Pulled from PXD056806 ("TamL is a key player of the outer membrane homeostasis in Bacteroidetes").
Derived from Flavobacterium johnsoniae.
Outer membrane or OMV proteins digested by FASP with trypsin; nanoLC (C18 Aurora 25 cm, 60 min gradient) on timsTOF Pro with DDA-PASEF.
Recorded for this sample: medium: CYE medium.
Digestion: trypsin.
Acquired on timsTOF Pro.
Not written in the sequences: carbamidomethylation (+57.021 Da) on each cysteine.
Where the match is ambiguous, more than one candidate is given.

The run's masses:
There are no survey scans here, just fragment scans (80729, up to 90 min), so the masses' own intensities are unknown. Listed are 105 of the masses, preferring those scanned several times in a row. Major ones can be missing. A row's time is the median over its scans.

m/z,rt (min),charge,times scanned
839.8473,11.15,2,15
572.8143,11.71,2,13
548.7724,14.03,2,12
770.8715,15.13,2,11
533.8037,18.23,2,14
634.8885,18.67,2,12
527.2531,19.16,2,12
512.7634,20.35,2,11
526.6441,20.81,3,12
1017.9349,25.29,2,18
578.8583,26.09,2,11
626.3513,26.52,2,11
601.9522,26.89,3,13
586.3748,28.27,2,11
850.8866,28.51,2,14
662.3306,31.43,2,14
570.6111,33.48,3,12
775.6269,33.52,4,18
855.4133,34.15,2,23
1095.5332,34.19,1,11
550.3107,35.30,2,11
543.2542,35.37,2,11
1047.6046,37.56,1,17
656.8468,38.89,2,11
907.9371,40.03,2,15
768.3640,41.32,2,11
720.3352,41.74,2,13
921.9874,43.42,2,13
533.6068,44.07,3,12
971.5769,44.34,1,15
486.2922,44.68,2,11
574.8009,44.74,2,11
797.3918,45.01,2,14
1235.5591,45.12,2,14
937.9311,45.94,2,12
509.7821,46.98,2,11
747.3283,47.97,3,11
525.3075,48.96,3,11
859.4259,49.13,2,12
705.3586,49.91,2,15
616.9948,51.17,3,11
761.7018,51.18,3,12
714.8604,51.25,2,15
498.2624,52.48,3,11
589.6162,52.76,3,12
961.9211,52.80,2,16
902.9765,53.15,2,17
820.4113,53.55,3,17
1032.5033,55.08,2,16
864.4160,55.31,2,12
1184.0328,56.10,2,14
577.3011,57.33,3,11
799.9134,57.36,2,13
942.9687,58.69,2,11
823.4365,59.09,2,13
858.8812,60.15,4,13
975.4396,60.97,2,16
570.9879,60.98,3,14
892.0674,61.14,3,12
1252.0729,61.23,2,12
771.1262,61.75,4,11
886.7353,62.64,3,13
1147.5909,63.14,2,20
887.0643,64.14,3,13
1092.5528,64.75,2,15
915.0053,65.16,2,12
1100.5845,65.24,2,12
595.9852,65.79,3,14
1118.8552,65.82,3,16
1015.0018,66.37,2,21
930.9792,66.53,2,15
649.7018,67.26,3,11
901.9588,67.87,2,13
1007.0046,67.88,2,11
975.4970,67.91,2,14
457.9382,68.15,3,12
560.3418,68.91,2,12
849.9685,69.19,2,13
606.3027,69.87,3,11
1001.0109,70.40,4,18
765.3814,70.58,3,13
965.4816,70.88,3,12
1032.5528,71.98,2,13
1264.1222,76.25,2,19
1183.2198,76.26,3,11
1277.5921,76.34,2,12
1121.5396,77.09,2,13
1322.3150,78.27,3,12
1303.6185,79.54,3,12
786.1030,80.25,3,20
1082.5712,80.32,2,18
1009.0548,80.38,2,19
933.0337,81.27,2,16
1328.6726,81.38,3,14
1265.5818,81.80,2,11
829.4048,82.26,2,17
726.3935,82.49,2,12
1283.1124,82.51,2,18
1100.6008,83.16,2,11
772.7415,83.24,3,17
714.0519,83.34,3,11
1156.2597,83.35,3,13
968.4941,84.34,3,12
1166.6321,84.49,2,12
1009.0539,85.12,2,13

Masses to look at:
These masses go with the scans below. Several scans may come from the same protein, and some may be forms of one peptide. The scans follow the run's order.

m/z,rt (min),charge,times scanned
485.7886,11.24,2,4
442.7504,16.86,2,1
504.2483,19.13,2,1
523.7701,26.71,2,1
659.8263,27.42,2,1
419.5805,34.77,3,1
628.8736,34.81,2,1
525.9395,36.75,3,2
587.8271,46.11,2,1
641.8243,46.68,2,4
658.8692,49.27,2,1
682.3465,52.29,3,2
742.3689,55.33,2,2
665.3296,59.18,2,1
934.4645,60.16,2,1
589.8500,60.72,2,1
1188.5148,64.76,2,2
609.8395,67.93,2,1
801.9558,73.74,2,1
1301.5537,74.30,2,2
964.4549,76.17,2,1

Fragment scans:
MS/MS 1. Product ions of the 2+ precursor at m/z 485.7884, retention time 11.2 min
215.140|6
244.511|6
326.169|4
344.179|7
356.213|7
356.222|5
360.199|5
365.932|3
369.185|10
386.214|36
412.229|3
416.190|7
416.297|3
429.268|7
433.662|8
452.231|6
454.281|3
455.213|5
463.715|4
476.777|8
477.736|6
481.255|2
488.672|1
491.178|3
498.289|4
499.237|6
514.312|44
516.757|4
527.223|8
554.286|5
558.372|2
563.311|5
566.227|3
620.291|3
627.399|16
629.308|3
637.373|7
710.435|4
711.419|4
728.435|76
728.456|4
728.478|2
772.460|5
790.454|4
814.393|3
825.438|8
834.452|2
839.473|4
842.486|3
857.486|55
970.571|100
Peak identities:
- y3 +PNR, 386.214
- y4 +K, 514.312
- y5 +I, 627.399
- y6 +T, 728.435
- y7 +E, 857.486
- b3 +IET, 344.179
- y3-NH3, 369.185
- y6-H2O, 710.435
- y6-NH3, 711.419
- y6-NH3(2+), 356.213
- y7-H2O, 839.473
- b3-H2O, 326.169
- a2, 215.140
- precursor-H2O(2+), 476.777
- precursor, 970.571
Sequence: IETIKPNR
Estimated probability: 99%
Protein: Alpha-2-macroglobulin domain protein (Fjoh_1529, A5FJR3)

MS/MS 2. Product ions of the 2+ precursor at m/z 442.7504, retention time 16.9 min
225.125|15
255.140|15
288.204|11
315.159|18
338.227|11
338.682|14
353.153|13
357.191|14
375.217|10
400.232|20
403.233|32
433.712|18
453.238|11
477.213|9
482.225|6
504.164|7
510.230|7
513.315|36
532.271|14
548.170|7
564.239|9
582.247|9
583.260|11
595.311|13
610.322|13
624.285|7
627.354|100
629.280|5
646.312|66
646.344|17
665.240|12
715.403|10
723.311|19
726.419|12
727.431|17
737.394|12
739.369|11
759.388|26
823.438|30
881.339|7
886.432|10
Peak identities:
- y3 +QPR, 400.232
- y4 +I, 513.315
- y5 +N, 627.354
- y6 +V, 726.419
- y5-NH3, 610.322
- b6-H2O, 595.311
Sequence: ASVNIQPR
Estimated probability: 98%
Protein: Alpha-2-macroglobulin domain protein (Fjoh_1529, A5FJR3)

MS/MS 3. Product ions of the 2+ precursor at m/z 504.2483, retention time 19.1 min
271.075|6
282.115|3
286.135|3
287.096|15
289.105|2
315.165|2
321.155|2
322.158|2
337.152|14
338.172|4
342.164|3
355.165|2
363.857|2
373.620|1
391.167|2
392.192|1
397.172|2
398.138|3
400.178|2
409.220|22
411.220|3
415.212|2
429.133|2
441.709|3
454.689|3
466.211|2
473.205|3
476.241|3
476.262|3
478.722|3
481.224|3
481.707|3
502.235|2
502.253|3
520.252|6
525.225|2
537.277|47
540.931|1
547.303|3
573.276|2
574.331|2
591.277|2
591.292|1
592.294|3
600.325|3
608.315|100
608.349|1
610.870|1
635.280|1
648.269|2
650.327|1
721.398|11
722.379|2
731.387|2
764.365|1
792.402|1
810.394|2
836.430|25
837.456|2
Peak identities:
- y3 +AYR, 409.220
- y4 +Q, 537.277
- y5 +A, 608.315
- y6 +L, 721.398
- y7 +D, 836.430
- b3 +GND, 287.096
- b4 +L, 400.178
- y2-NH3, 321.155
- y3-NH3, 392.192
- y4-NH3, 520.252
- y5-NH3, 591.292
Sequence: GNDLAQAYR
Estimated probability: 99%
Protein: Alpha-2-macroglobulin domain protein (Fjoh_1529, A5FJR3)

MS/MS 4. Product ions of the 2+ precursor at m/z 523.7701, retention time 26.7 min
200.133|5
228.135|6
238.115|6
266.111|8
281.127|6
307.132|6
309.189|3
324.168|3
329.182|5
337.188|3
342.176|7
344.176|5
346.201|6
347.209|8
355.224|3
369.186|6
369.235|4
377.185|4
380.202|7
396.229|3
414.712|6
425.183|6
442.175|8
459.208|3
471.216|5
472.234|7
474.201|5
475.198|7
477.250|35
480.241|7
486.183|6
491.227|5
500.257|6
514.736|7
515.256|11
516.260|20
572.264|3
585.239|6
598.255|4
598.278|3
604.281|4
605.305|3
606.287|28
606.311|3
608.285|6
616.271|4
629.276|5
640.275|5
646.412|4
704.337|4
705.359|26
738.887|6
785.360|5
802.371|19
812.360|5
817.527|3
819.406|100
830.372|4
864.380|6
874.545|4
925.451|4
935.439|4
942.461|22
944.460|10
Peak identities:
- y4, 477.250
- y5 +E, 606.287
- y6 +V, 705.359
- y7 +N, 819.406
- b2 +NL, 228.135
- b3 +N, 342.176
- y3-NH3, 329.182
- y6-H2O(2+), 344.176
- y7-NH3, 802.371
- b3-H2O, 324.168
- b7-NH3, 812.360
- precursor-NH3(2+), 515.256
- internal NVEM, 474.201
Sequence: NLNVEMQAK
Estimated probability: 99%
Protein: Alpha-2-macroglobulin domain protein (Fjoh_1529, A5FJR3)

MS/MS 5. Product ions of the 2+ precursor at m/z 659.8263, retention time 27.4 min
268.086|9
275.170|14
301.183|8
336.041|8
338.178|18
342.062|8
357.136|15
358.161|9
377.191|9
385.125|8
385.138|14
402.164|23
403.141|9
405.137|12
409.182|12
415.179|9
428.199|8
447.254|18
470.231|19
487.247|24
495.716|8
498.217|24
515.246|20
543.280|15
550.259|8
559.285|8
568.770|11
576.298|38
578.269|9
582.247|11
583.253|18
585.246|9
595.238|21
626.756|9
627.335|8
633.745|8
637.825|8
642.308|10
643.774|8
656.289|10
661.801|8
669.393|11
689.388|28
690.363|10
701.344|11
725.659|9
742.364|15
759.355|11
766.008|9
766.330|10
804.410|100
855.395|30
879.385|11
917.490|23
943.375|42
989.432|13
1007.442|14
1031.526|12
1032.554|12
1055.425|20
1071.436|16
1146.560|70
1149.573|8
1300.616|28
Peak identities:
- y2 +QK, 275.170
- y4 +TA, 447.254
- y5 +E, 576.298
- y6 +L, 689.388
- y7 +D, 804.410
- y8 +I, 917.490
- y9 +N, 1031.526
- y10 +D, 1146.560
- b4, 402.164
- b5 +I, 515.246
- b4-NH3, 385.138
- b5-NH3, 498.217
- a5, 487.247
- internal DLE, 358.161
Sequence: TADNIDLETAQK
Estimated probability: 99%
Protein: Alpha-2-macroglobulin domain protein (Fjoh_1529, A5FJR3)

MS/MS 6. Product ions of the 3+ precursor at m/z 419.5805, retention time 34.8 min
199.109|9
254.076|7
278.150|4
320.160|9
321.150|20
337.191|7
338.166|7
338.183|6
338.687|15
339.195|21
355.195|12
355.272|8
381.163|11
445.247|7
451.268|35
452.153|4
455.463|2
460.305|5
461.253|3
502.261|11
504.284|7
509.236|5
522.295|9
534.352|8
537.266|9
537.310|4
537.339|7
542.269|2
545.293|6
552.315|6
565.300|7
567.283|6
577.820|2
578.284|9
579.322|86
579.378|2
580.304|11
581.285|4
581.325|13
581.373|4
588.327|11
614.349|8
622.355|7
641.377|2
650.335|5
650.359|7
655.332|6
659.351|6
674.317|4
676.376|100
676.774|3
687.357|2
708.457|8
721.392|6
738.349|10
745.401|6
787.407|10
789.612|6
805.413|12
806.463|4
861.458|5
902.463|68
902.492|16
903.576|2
Peak identities:
- y2 +YR, 338.183
- y3 +I, 451.268
- y4 +A, 522.295
- y5 +G, 579.322
- y6 +P, 676.376
- y6(2+), 338.687
- y7 +E, 805.413
- y8 +P, 902.463
- b3 +IIK, 355.272
- b5 +PE, 581.373
- b8 +PGA, 806.463
- y2-NH3, 321.150
- y6-NH3, 659.351
- y7-H2O, 787.407
- internal KPE, 355.195
- internal PGAIY, 502.261
Sequence: IIKPEPGAIYR
Estimated probability: 90%
Protein: Alpha-2-macroglobulin domain protein (Fjoh_1529, A5FJR3)

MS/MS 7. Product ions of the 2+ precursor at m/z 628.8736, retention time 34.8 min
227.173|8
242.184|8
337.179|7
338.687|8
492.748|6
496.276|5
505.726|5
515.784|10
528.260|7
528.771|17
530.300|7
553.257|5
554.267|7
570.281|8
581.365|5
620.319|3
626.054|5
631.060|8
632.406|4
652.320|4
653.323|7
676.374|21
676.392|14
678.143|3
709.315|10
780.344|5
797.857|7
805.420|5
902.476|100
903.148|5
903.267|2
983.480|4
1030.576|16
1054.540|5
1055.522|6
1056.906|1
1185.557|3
Same neutral mass as scan 6, in a different charge state and at about the same time. The peaks in common include that scan's b5, y6, y6(2+), y7 and y8.
Peak identities:
- y6, 676.374
- y6(2+), 338.687
- y7 +E, 805.420
- y8 +P, 902.476
- y9 +K, 1030.576
- y9(2+), 515.784
- b2 +II, 227.173
- b5 +KPE, 581.365
- internal IK, 242.184
Sequence: IIKPEPGAIYR
Estimated probability: 90%
Protein: Alpha-2-macroglobulin domain protein (Fjoh_1529, A5FJR3)

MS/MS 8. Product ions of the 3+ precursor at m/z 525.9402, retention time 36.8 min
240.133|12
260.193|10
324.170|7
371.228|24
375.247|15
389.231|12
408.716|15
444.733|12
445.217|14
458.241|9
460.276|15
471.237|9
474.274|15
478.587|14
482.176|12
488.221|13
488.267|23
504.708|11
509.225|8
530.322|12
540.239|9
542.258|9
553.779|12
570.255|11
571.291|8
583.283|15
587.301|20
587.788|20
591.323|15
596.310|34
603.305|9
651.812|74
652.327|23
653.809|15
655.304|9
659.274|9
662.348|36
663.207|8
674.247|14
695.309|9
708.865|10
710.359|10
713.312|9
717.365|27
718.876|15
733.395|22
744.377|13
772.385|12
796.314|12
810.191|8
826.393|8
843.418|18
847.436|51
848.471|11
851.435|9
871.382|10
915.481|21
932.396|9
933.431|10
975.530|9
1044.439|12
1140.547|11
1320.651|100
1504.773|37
Peak identities:
- y2 +LK, 260.193
- y4 +AE, 460.276
- y5 +M, 591.323
- y6 +A, 662.348
- y7 +A, 733.395
- y8 +N, 847.436
- y9 +K, 975.530
- y9(2+), 488.267
- y11(2+) +SE, 596.310
- y12 +E, 1320.651
- y13(2+) +I, 717.365
- y14 +A, 1504.773
- b8, 843.418
- y3-H2O, 371.228
- y11-H2O(2+), 587.301
- y11-NH3(2+), 587.788
- y12-H2O(2+), 651.812
- y13-NH3(2+), 708.865
- y14-NH3(2+), 744.377
- b6-H2O, 583.283
- b8-NH3, 826.393
Sequence: AAIESEKNAAMAELK
Estimated probability: 99%
Protein: ATP synthase subunit b (atpF, A5FL32)

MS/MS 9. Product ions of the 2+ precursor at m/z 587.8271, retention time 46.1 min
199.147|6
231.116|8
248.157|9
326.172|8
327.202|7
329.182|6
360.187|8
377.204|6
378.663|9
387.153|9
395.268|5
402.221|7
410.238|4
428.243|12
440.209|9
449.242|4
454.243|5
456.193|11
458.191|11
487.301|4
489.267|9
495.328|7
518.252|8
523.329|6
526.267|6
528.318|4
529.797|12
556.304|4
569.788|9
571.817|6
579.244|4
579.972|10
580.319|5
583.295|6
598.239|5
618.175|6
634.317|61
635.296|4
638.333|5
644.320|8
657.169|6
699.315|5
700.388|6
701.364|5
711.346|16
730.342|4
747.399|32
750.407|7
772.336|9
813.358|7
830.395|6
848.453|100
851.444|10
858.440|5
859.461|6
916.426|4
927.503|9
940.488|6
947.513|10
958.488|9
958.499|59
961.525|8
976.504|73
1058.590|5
Peak identities:
- y2 +TK, 248.157
- y3 +E, 377.204
- y5 +WA, 634.317
- y6 +I, 747.399
- y7 +T, 848.453
- y8 +Q, 976.504
- b2 +VV, 199.147
- b3 +Q, 327.202
- b4 +T, 428.243
- b8, 927.503
- y8-H2O, 958.499
- b4-H2O, 410.238
- b5-H2O, 523.329
- internal VQT, 329.182
Sequence: VVQTIWAETK
Estimated probability: 50%
Close rivals: VVQTLWAETK (confidence 50%)
The I/L forms fit the peaks equally well.
Protein: Alpha-2-macroglobulin domain protein (Fjoh_1529, A5FJR3)

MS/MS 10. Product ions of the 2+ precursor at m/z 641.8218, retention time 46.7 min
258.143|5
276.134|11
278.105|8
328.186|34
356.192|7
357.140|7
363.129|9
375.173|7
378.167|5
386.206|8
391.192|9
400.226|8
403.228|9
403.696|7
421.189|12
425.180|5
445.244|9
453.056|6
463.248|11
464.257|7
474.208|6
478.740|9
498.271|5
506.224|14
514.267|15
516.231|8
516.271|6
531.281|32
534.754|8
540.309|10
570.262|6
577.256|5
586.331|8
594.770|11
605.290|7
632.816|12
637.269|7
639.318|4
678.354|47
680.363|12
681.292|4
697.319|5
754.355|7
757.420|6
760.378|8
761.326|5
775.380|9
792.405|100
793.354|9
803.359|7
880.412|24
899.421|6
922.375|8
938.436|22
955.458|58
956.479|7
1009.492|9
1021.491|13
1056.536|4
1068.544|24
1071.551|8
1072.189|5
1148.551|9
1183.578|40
Peak identities:
- y3 +QQK, 403.228
- y4 +Q, 531.281
- y5 +F, 678.354
- y6 +N, 792.405
- y7 +Y, 955.458
- y8 +L, 1068.544
- y9 +D, 1183.578
- b3 +VDL, 328.186
- b5 +YN, 605.290
- b7 +FQ, 880.412
- y2-NH3, 258.143
- y3-NH3, 386.206
- y4-NH3, 514.267
- y6-NH3, 775.380
- y7-NH3, 938.436
- precursor-H2O(2+), 632.816
- internal FQ, 276.134
- internal YNF, 425.180
- internal DLYN, 506.224
Sequence: VDLYNFQQQK
Estimated probability: 99%
Protein: Alpha-2-macroglobulin domain protein (Fjoh_1529, A5FJR3)

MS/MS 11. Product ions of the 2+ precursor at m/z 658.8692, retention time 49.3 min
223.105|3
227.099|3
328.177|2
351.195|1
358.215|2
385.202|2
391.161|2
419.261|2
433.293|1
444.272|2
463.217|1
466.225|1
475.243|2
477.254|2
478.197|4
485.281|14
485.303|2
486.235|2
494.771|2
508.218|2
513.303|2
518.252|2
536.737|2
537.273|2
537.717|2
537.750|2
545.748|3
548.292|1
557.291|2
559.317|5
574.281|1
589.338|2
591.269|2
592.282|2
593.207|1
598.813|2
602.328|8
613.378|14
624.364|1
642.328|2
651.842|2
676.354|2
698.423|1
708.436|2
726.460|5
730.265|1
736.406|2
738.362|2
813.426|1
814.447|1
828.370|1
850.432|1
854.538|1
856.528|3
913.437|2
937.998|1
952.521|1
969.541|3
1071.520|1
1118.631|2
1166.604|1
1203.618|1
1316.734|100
Peak identities:
- y4, 485.281
- y5 +K, 613.378
- y6 +I, 726.460
- y8 +DQ, 969.541
- y10(2+) +SF, 602.328
- b4, 463.217
- b5 +Q, 591.269
- y8-NH3, 952.521
- b7-H2O, 814.447
- precursor, 1316.734
Sequence: ISFDQIKPNVR
Estimated probability: 99%
Protein: Alpha-2-macroglobulin domain protein (Fjoh_1529, A5FJR3)

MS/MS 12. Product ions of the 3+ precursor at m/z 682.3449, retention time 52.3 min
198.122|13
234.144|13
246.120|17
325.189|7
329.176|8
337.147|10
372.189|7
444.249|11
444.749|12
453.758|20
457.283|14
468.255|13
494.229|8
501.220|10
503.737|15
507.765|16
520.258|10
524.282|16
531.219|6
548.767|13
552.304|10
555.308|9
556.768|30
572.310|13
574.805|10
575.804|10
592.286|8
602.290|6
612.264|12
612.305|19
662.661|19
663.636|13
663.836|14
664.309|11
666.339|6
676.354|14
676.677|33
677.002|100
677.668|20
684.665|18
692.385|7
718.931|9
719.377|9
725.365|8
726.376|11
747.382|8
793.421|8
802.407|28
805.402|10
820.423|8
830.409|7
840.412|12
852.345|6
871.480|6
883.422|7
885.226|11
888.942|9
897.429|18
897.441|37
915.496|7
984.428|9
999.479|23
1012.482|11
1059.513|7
Peak identities:
- y2 +SK, 234.144
- y5 +QSY, 612.305
- y7 +DI, 840.412
- y8 +G, 897.429
- y10(2+) +NT, 556.768
- y12(2+) +TI, 663.836
- b4, 457.283
- b5 +D, 572.310
- b6 +F, 719.377
- b7 +T, 820.423
- b9(2+) +IN, 524.282
- b10(2+) +T, 574.805
- b7-H2O, 802.407
- b8-H2O, 915.496
- b16-H2O(2+), 897.441
- precursor-H2O(3+), 676.354
- precursor-NH3(3+), 676.677
- internal KQD, 372.189
Sequence: TVKQDFTINTGDIQSYSK
Estimated probability: 99%
Protein: Alpha-2-macroglobulin domain protein (Fjoh_1529, A5FJR3)

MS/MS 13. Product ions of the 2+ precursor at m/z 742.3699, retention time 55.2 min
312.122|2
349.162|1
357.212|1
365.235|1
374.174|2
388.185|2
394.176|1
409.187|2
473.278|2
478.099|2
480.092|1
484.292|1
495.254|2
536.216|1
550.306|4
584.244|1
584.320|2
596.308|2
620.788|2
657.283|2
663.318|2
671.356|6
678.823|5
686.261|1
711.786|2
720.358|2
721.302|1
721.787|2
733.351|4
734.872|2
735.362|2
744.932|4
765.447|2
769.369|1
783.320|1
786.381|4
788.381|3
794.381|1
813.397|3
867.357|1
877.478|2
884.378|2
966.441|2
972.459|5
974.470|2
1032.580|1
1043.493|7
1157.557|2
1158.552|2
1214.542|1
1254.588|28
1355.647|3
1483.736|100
Peak identities:
- y4, 584.320
- y5 +S, 671.356
- y6 +D, 786.381
- y7 +W, 972.459
- y8 +A, 1043.493
- y9 +N, 1157.557
- y10 +P, 1254.588
- y11 +T, 1355.647
- b7, 813.397
- b5-NH3, 495.254
- precursor-H2O(2+), 733.351
- precursor, 1483.736
- internal WDSF, 536.216
- y9 isotope, 1158.552
Sequence: KTPNAWDSFYVR
Estimated probability: 99%
Protein: Alpha-2-macroglobulin domain protein (Fjoh_1529, A5FJR3)

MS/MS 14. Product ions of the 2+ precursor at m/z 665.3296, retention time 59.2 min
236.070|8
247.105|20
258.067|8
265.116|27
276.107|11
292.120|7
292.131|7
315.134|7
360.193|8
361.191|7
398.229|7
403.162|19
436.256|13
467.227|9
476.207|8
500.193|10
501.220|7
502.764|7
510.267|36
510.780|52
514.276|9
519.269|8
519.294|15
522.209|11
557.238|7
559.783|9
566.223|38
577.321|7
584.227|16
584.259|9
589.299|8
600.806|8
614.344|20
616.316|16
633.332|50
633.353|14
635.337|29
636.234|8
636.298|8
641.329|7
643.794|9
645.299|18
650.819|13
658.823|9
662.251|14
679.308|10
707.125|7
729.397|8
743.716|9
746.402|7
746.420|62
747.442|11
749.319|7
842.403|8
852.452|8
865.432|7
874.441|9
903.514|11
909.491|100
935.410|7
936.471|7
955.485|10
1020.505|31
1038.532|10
Peak identities:
- y4, 519.294
- y5 +N, 633.332
- y6 +L, 746.420
- y7 +Y, 909.491
- y8(2+) +Q, 519.269
- y9(2+) +Y, 600.806
- b4, 584.227
- y5-NH3, 616.316
- y6-NH3, 729.397
- y8-NH3, 1020.505
- b3-H2O, 403.162
- b4-H2O, 566.223
- b5-H2O, 679.308
- a2, 265.116
Sequence: EYQYLNCVLK
Estimated probability: 99%
Protein: Alpha-2-macroglobulin domain protein (Fjoh_1529, A5FJR3)

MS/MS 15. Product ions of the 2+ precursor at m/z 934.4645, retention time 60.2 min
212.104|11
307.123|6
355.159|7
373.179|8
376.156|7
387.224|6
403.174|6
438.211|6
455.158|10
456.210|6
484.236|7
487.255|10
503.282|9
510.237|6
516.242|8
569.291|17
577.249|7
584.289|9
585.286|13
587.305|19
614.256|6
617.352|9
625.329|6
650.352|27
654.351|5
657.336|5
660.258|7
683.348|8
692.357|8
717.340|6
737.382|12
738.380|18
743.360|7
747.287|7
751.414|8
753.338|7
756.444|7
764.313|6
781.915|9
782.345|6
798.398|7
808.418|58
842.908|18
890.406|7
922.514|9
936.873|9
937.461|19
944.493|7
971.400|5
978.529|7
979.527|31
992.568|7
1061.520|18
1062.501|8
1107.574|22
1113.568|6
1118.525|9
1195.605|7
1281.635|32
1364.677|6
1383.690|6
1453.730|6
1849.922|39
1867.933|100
Peak identities:
- y4, 503.282
- y5 +F, 650.352
- y6 +S, 737.382
- y7 +A, 808.418
- y9 +GI, 978.529
- y10 +E, 1107.574
- y12 +SS, 1281.635
- y14 +AT, 1453.730
- b6, 587.305
- b9 +SSE, 890.406
- y13-H2O, 1364.677
- b6-H2O, 569.291
- b8-H2O, 743.360
- precursor, 1867.933
Sequence: IATEATSSEGIASFQLDK
Estimated probability: 90%
Protein: Alpha-2-macroglobulin domain protein (Fjoh_1529, A5FJR3)
Probable co-eluting peptide: SNHVTIVLGAINNTQSNS [z=2] - y3 307.123, b4 438.211, b7 751.414, y7 764.313

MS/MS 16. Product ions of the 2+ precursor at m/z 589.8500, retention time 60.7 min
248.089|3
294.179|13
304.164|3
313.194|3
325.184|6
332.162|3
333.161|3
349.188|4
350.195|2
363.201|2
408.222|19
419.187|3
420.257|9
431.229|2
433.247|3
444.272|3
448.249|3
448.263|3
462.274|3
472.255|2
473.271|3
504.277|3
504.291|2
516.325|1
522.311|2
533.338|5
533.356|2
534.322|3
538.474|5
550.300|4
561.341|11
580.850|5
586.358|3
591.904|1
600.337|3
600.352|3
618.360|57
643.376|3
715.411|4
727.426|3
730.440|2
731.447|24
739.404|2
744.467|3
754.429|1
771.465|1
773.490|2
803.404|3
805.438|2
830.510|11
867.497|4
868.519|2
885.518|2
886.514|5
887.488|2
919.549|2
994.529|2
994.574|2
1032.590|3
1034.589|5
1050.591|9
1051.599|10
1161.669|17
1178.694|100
Peak identities:
- y2 +FK, 294.179
- y3 +N, 408.222
- y5 +PI, 618.360
- y6 +L, 731.447
- y7 +V, 830.510
- y9 +GY, 1050.591
- b3 +KGY, 349.188
- b4 +V, 448.249
- b5 +L, 561.341
- b7 +PI, 771.465
- b8 +N, 885.518
- b9 +F, 1032.590
- y4-NH3, 504.277
- b3-NH3, 332.162
- b4-NH3, 431.229
- b8-H2O, 867.497
- a4, 420.257
- precursor-H2O(2+), 580.850
- precursor, 1178.694
- internal PIN, 325.184
- internal PINF, 472.255
- internal YVLP, 473.271
- y9 isotope, 1051.599
Sequence: KGYVLPINFK
Estimated probability: 99%
Protein: Alpha-2-macroglobulin domain protein (Fjoh_1529, A5FJR3)

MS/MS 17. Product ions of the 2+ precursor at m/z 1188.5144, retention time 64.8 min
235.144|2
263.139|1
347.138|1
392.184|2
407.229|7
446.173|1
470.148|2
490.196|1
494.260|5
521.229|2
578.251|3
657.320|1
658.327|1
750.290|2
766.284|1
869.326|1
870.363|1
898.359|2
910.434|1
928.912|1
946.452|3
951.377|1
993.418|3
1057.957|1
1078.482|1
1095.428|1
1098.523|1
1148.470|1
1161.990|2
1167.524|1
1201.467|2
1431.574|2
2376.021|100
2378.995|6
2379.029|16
Peak identities:
- y3 +PYK, 407.229
- y4 +S, 494.260
- y5 +Y, 657.320
- y8 +STT, 946.452
- b2 +VY, 263.139
- b3 +E, 392.184
- b4 +E, 521.229
- b5 +G, 578.251
- b7 +GD, 750.290
- a2, 235.144
- precursor, 2376.021
Sequence: VYEEGGDFSTDVMSTTYSPYK
Estimated probability: 90%
Protein: Alpha-2-macroglobulin domain protein (Fjoh_1529, A5FJR3)

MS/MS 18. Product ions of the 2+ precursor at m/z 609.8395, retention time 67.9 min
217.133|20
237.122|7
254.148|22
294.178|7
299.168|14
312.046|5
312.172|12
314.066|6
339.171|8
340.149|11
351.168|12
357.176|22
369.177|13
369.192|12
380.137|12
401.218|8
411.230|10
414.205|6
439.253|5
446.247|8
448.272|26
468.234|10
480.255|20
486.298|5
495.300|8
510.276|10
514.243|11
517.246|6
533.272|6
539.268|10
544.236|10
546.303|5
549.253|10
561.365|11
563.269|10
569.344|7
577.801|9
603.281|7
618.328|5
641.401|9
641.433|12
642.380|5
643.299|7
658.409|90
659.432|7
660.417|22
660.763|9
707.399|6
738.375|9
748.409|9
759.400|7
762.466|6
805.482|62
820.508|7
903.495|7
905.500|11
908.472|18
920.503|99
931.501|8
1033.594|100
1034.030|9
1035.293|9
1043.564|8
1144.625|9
Peak identities:
- y4, 448.272
- y5 +I, 561.365
- y6 +P, 658.409
- y7 +F, 805.482
- y8 +D, 920.503
- y9 +I, 1033.594
- b3 +GQI, 299.168
- b4 +D, 414.205
- y8-NH3, 903.495
- y10-NH3, 1144.625
- b5-NH3, 544.236
- internal QID, 357.176
Sequence: GQIDFPITSIK
Estimated probability: 99%
Protein: Alpha-2-macroglobulin domain protein (Fjoh_1529, A5FJR3)

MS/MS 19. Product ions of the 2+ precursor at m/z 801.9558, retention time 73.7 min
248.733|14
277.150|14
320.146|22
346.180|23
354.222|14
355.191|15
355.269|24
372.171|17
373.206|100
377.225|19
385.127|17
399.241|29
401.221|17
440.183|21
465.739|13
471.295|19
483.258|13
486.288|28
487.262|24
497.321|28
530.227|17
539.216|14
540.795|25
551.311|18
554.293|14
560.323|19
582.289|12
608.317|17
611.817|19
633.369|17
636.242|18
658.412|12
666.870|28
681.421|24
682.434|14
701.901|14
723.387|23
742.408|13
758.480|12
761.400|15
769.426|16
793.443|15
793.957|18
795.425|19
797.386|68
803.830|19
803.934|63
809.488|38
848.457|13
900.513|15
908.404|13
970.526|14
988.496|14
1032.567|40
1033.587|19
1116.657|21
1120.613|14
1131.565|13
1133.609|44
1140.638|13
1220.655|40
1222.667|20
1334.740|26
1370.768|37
Peak identities:
- y3 +PEK, 373.206
- y4 +I, 486.288
- y5 +F, 633.369
- y9, 1032.567
- y10 +T, 1133.609
- y11 +S, 1220.655
- y3-H2O, 355.191
- y8-H2O, 900.513
- precursor-NH3(2+), 793.443
Sequence: VVALSTNTIAFIPEK
Estimated probability: 45%
Close rivals: VVALSTNTLAFIPEK (confidence 45%)
The I/L forms fit the peaks equally well.
Protein: Alpha-2-macroglobulin domain protein (Fjoh_1529, A5FJR3)

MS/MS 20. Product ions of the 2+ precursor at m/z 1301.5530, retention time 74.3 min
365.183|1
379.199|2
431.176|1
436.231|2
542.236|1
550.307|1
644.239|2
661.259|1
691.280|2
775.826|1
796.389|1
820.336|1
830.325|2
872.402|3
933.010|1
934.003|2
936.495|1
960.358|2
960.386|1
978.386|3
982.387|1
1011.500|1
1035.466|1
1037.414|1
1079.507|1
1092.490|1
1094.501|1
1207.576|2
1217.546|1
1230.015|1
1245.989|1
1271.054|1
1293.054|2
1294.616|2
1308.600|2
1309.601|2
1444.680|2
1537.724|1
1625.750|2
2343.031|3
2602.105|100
Peak identities:
- y3 +MSK, 365.183
- y4 +A, 436.231
- y7 +CLY, 872.402
- y8 +Y, 1035.466
- y11 +TTA, 1308.600
- y13 +TQ, 1537.724
- y18(2+), 1092.490
- b6, 661.259
- b8 +WM, 978.386
- b6-NH3, 644.239
- b7-NH3, 830.325
- b8-H2O, 960.358
- precursor-NH3(2+), 1293.054
- precursor, 2602.105
- y11 isotope, 1309.601
Sequence: EMSANQWMSTQTTAYCLYAMSK
Estimated probability: 90%
Protein: Alpha-2-macroglobulin domain protein (Fjoh_1529, A5FJR3)

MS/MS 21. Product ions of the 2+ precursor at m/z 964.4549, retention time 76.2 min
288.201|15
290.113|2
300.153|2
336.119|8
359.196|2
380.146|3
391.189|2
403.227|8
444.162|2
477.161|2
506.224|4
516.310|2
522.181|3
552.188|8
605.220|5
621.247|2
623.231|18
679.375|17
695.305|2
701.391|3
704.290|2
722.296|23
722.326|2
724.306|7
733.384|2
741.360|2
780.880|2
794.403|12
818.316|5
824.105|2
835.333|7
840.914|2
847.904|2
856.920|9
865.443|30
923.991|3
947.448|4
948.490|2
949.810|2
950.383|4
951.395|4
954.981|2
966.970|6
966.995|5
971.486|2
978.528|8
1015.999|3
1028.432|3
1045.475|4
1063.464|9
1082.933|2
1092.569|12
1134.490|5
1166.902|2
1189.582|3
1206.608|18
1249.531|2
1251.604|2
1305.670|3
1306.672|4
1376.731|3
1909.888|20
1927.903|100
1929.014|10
Peak identities:
- y2 +IR, 288.201
- y3 +D, 403.227
- y4 +I, 516.310
- y5 +Y, 679.375
- y6 +D, 794.403
- y7 +A, 865.443
- y8 +I, 978.528
- y9 +N, 1092.569
- y10 +N, 1206.608
- y11 +V, 1305.670
- y12 +A, 1376.731
- b3 +TDY, 380.146
- b5 +GD, 552.188
- b6 +A, 623.231
- b7 +V, 722.296
- b9 +NN, 950.383
- b10 +I, 1063.464
- b11 +A, 1134.490
- b12 +D, 1249.531
- y10-NH3, 1189.582
- y15-NH3(2+), 847.904
- b6-H2O, 605.220
- b7-H2O, 704.290
- b8-H2O, 818.316
- b10-H2O, 1045.475
- precursor, 1927.903
- internal IAD, 300.153
- internal DYG, 336.119
- y11 isotope, 1306.672
Sequence: TDYGDAVNNIADYIDIR
Estimated probability: 99%
Protein: Alpha-2-macroglobulin domain protein (Fjoh_1529, A5FJR3)

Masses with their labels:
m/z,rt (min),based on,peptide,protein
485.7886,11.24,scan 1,IETIKPNR,Alpha-2-macroglobulin domain protein (A5FJR3)
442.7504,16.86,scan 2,ASVNIQPR,Alpha-2-macroglobulin domain protein (A5FJR3)
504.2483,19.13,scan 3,GNDLAQAYR,Alpha-2-macroglobulin domain protein (A5FJR3)
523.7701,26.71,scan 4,NLNVEMQAK,Alpha-2-macroglobulin domain protein (A5FJR3)
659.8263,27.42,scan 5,TADNIDLETAQK,Alpha-2-macroglobulin domain protein (A5FJR3)
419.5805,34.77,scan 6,IIKPEPGAIYR,Alpha-2-macroglobulin domain protein (A5FJR3)
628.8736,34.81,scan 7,IIKPEPGAIYR,Alpha-2-macroglobulin domain protein (A5FJR3)
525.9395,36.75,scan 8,AAIESEKNAAMAELK,atpF
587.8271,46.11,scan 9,VVQTIWAETK (I or L uncertain),Alpha-2-macroglobulin domain protein (A5FJR3)
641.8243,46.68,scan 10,VDLYNFQQQK,Alpha-2-macroglobulin domain protein (A5FJR3)
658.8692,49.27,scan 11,ISFDQIKPNVR,Alpha-2-macroglobulin domain protein (A5FJR3)
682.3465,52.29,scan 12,TVKQDFTINTGDIQSYSK,Alpha-2-macroglobulin domain protein (A5FJR3)
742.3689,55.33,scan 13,KTPNAWDSFYVR,Alpha-2-macroglobulin domain protein (A5FJR3)
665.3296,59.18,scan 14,EYQYLNCVLK,Alpha-2-macroglobulin domain protein (A5FJR3)
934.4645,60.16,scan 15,IATEATSSEGIASFQLDK,Alpha-2-macroglobulin domain protein (A5FJR3)
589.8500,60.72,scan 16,KGYVLPINFK,Alpha-2-macroglobulin domain protein (A5FJR3)
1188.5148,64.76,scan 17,VYEEGGDFSTDVMSTTYSPYK,Alpha-2-macroglobulin domain protein (A5FJR3)
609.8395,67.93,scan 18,GQIDFPITSIK,Alpha-2-macroglobulin domain protein (A5FJR3)
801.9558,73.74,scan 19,VVALSTNTIAFIPEK (I or L uncertain),Alpha-2-macroglobulin domain protein (A5FJR3)
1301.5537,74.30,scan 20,EMSANQWMSTQTTAYCLYAMSK,Alpha-2-macroglobulin domain protein (A5FJR3)
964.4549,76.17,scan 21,TDYGDAVNNIADYIDIR,Alpha-2-macroglobulin domain protein (A5FJR3)

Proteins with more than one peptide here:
- Scans 1, 2, 3, 4, 5, 6, 7, 9, 10, 11, 12, 13, 14, 15, 16, 17, 18, 19, 20 and 21: 19 peptides of Alpha-2-macroglobulin domain protein (Fjoh_1529, A5FJR3). These scans cover residues 84-98, 135-174, 230-240, 385-395, 483-493, 601-628, 761-768, 802-810, 851-858, 875-895, 1071-1080, 1180-1191, 1528-1537, 1558-1566, 1665-1686 and 1821-1837 of its 1895 residues.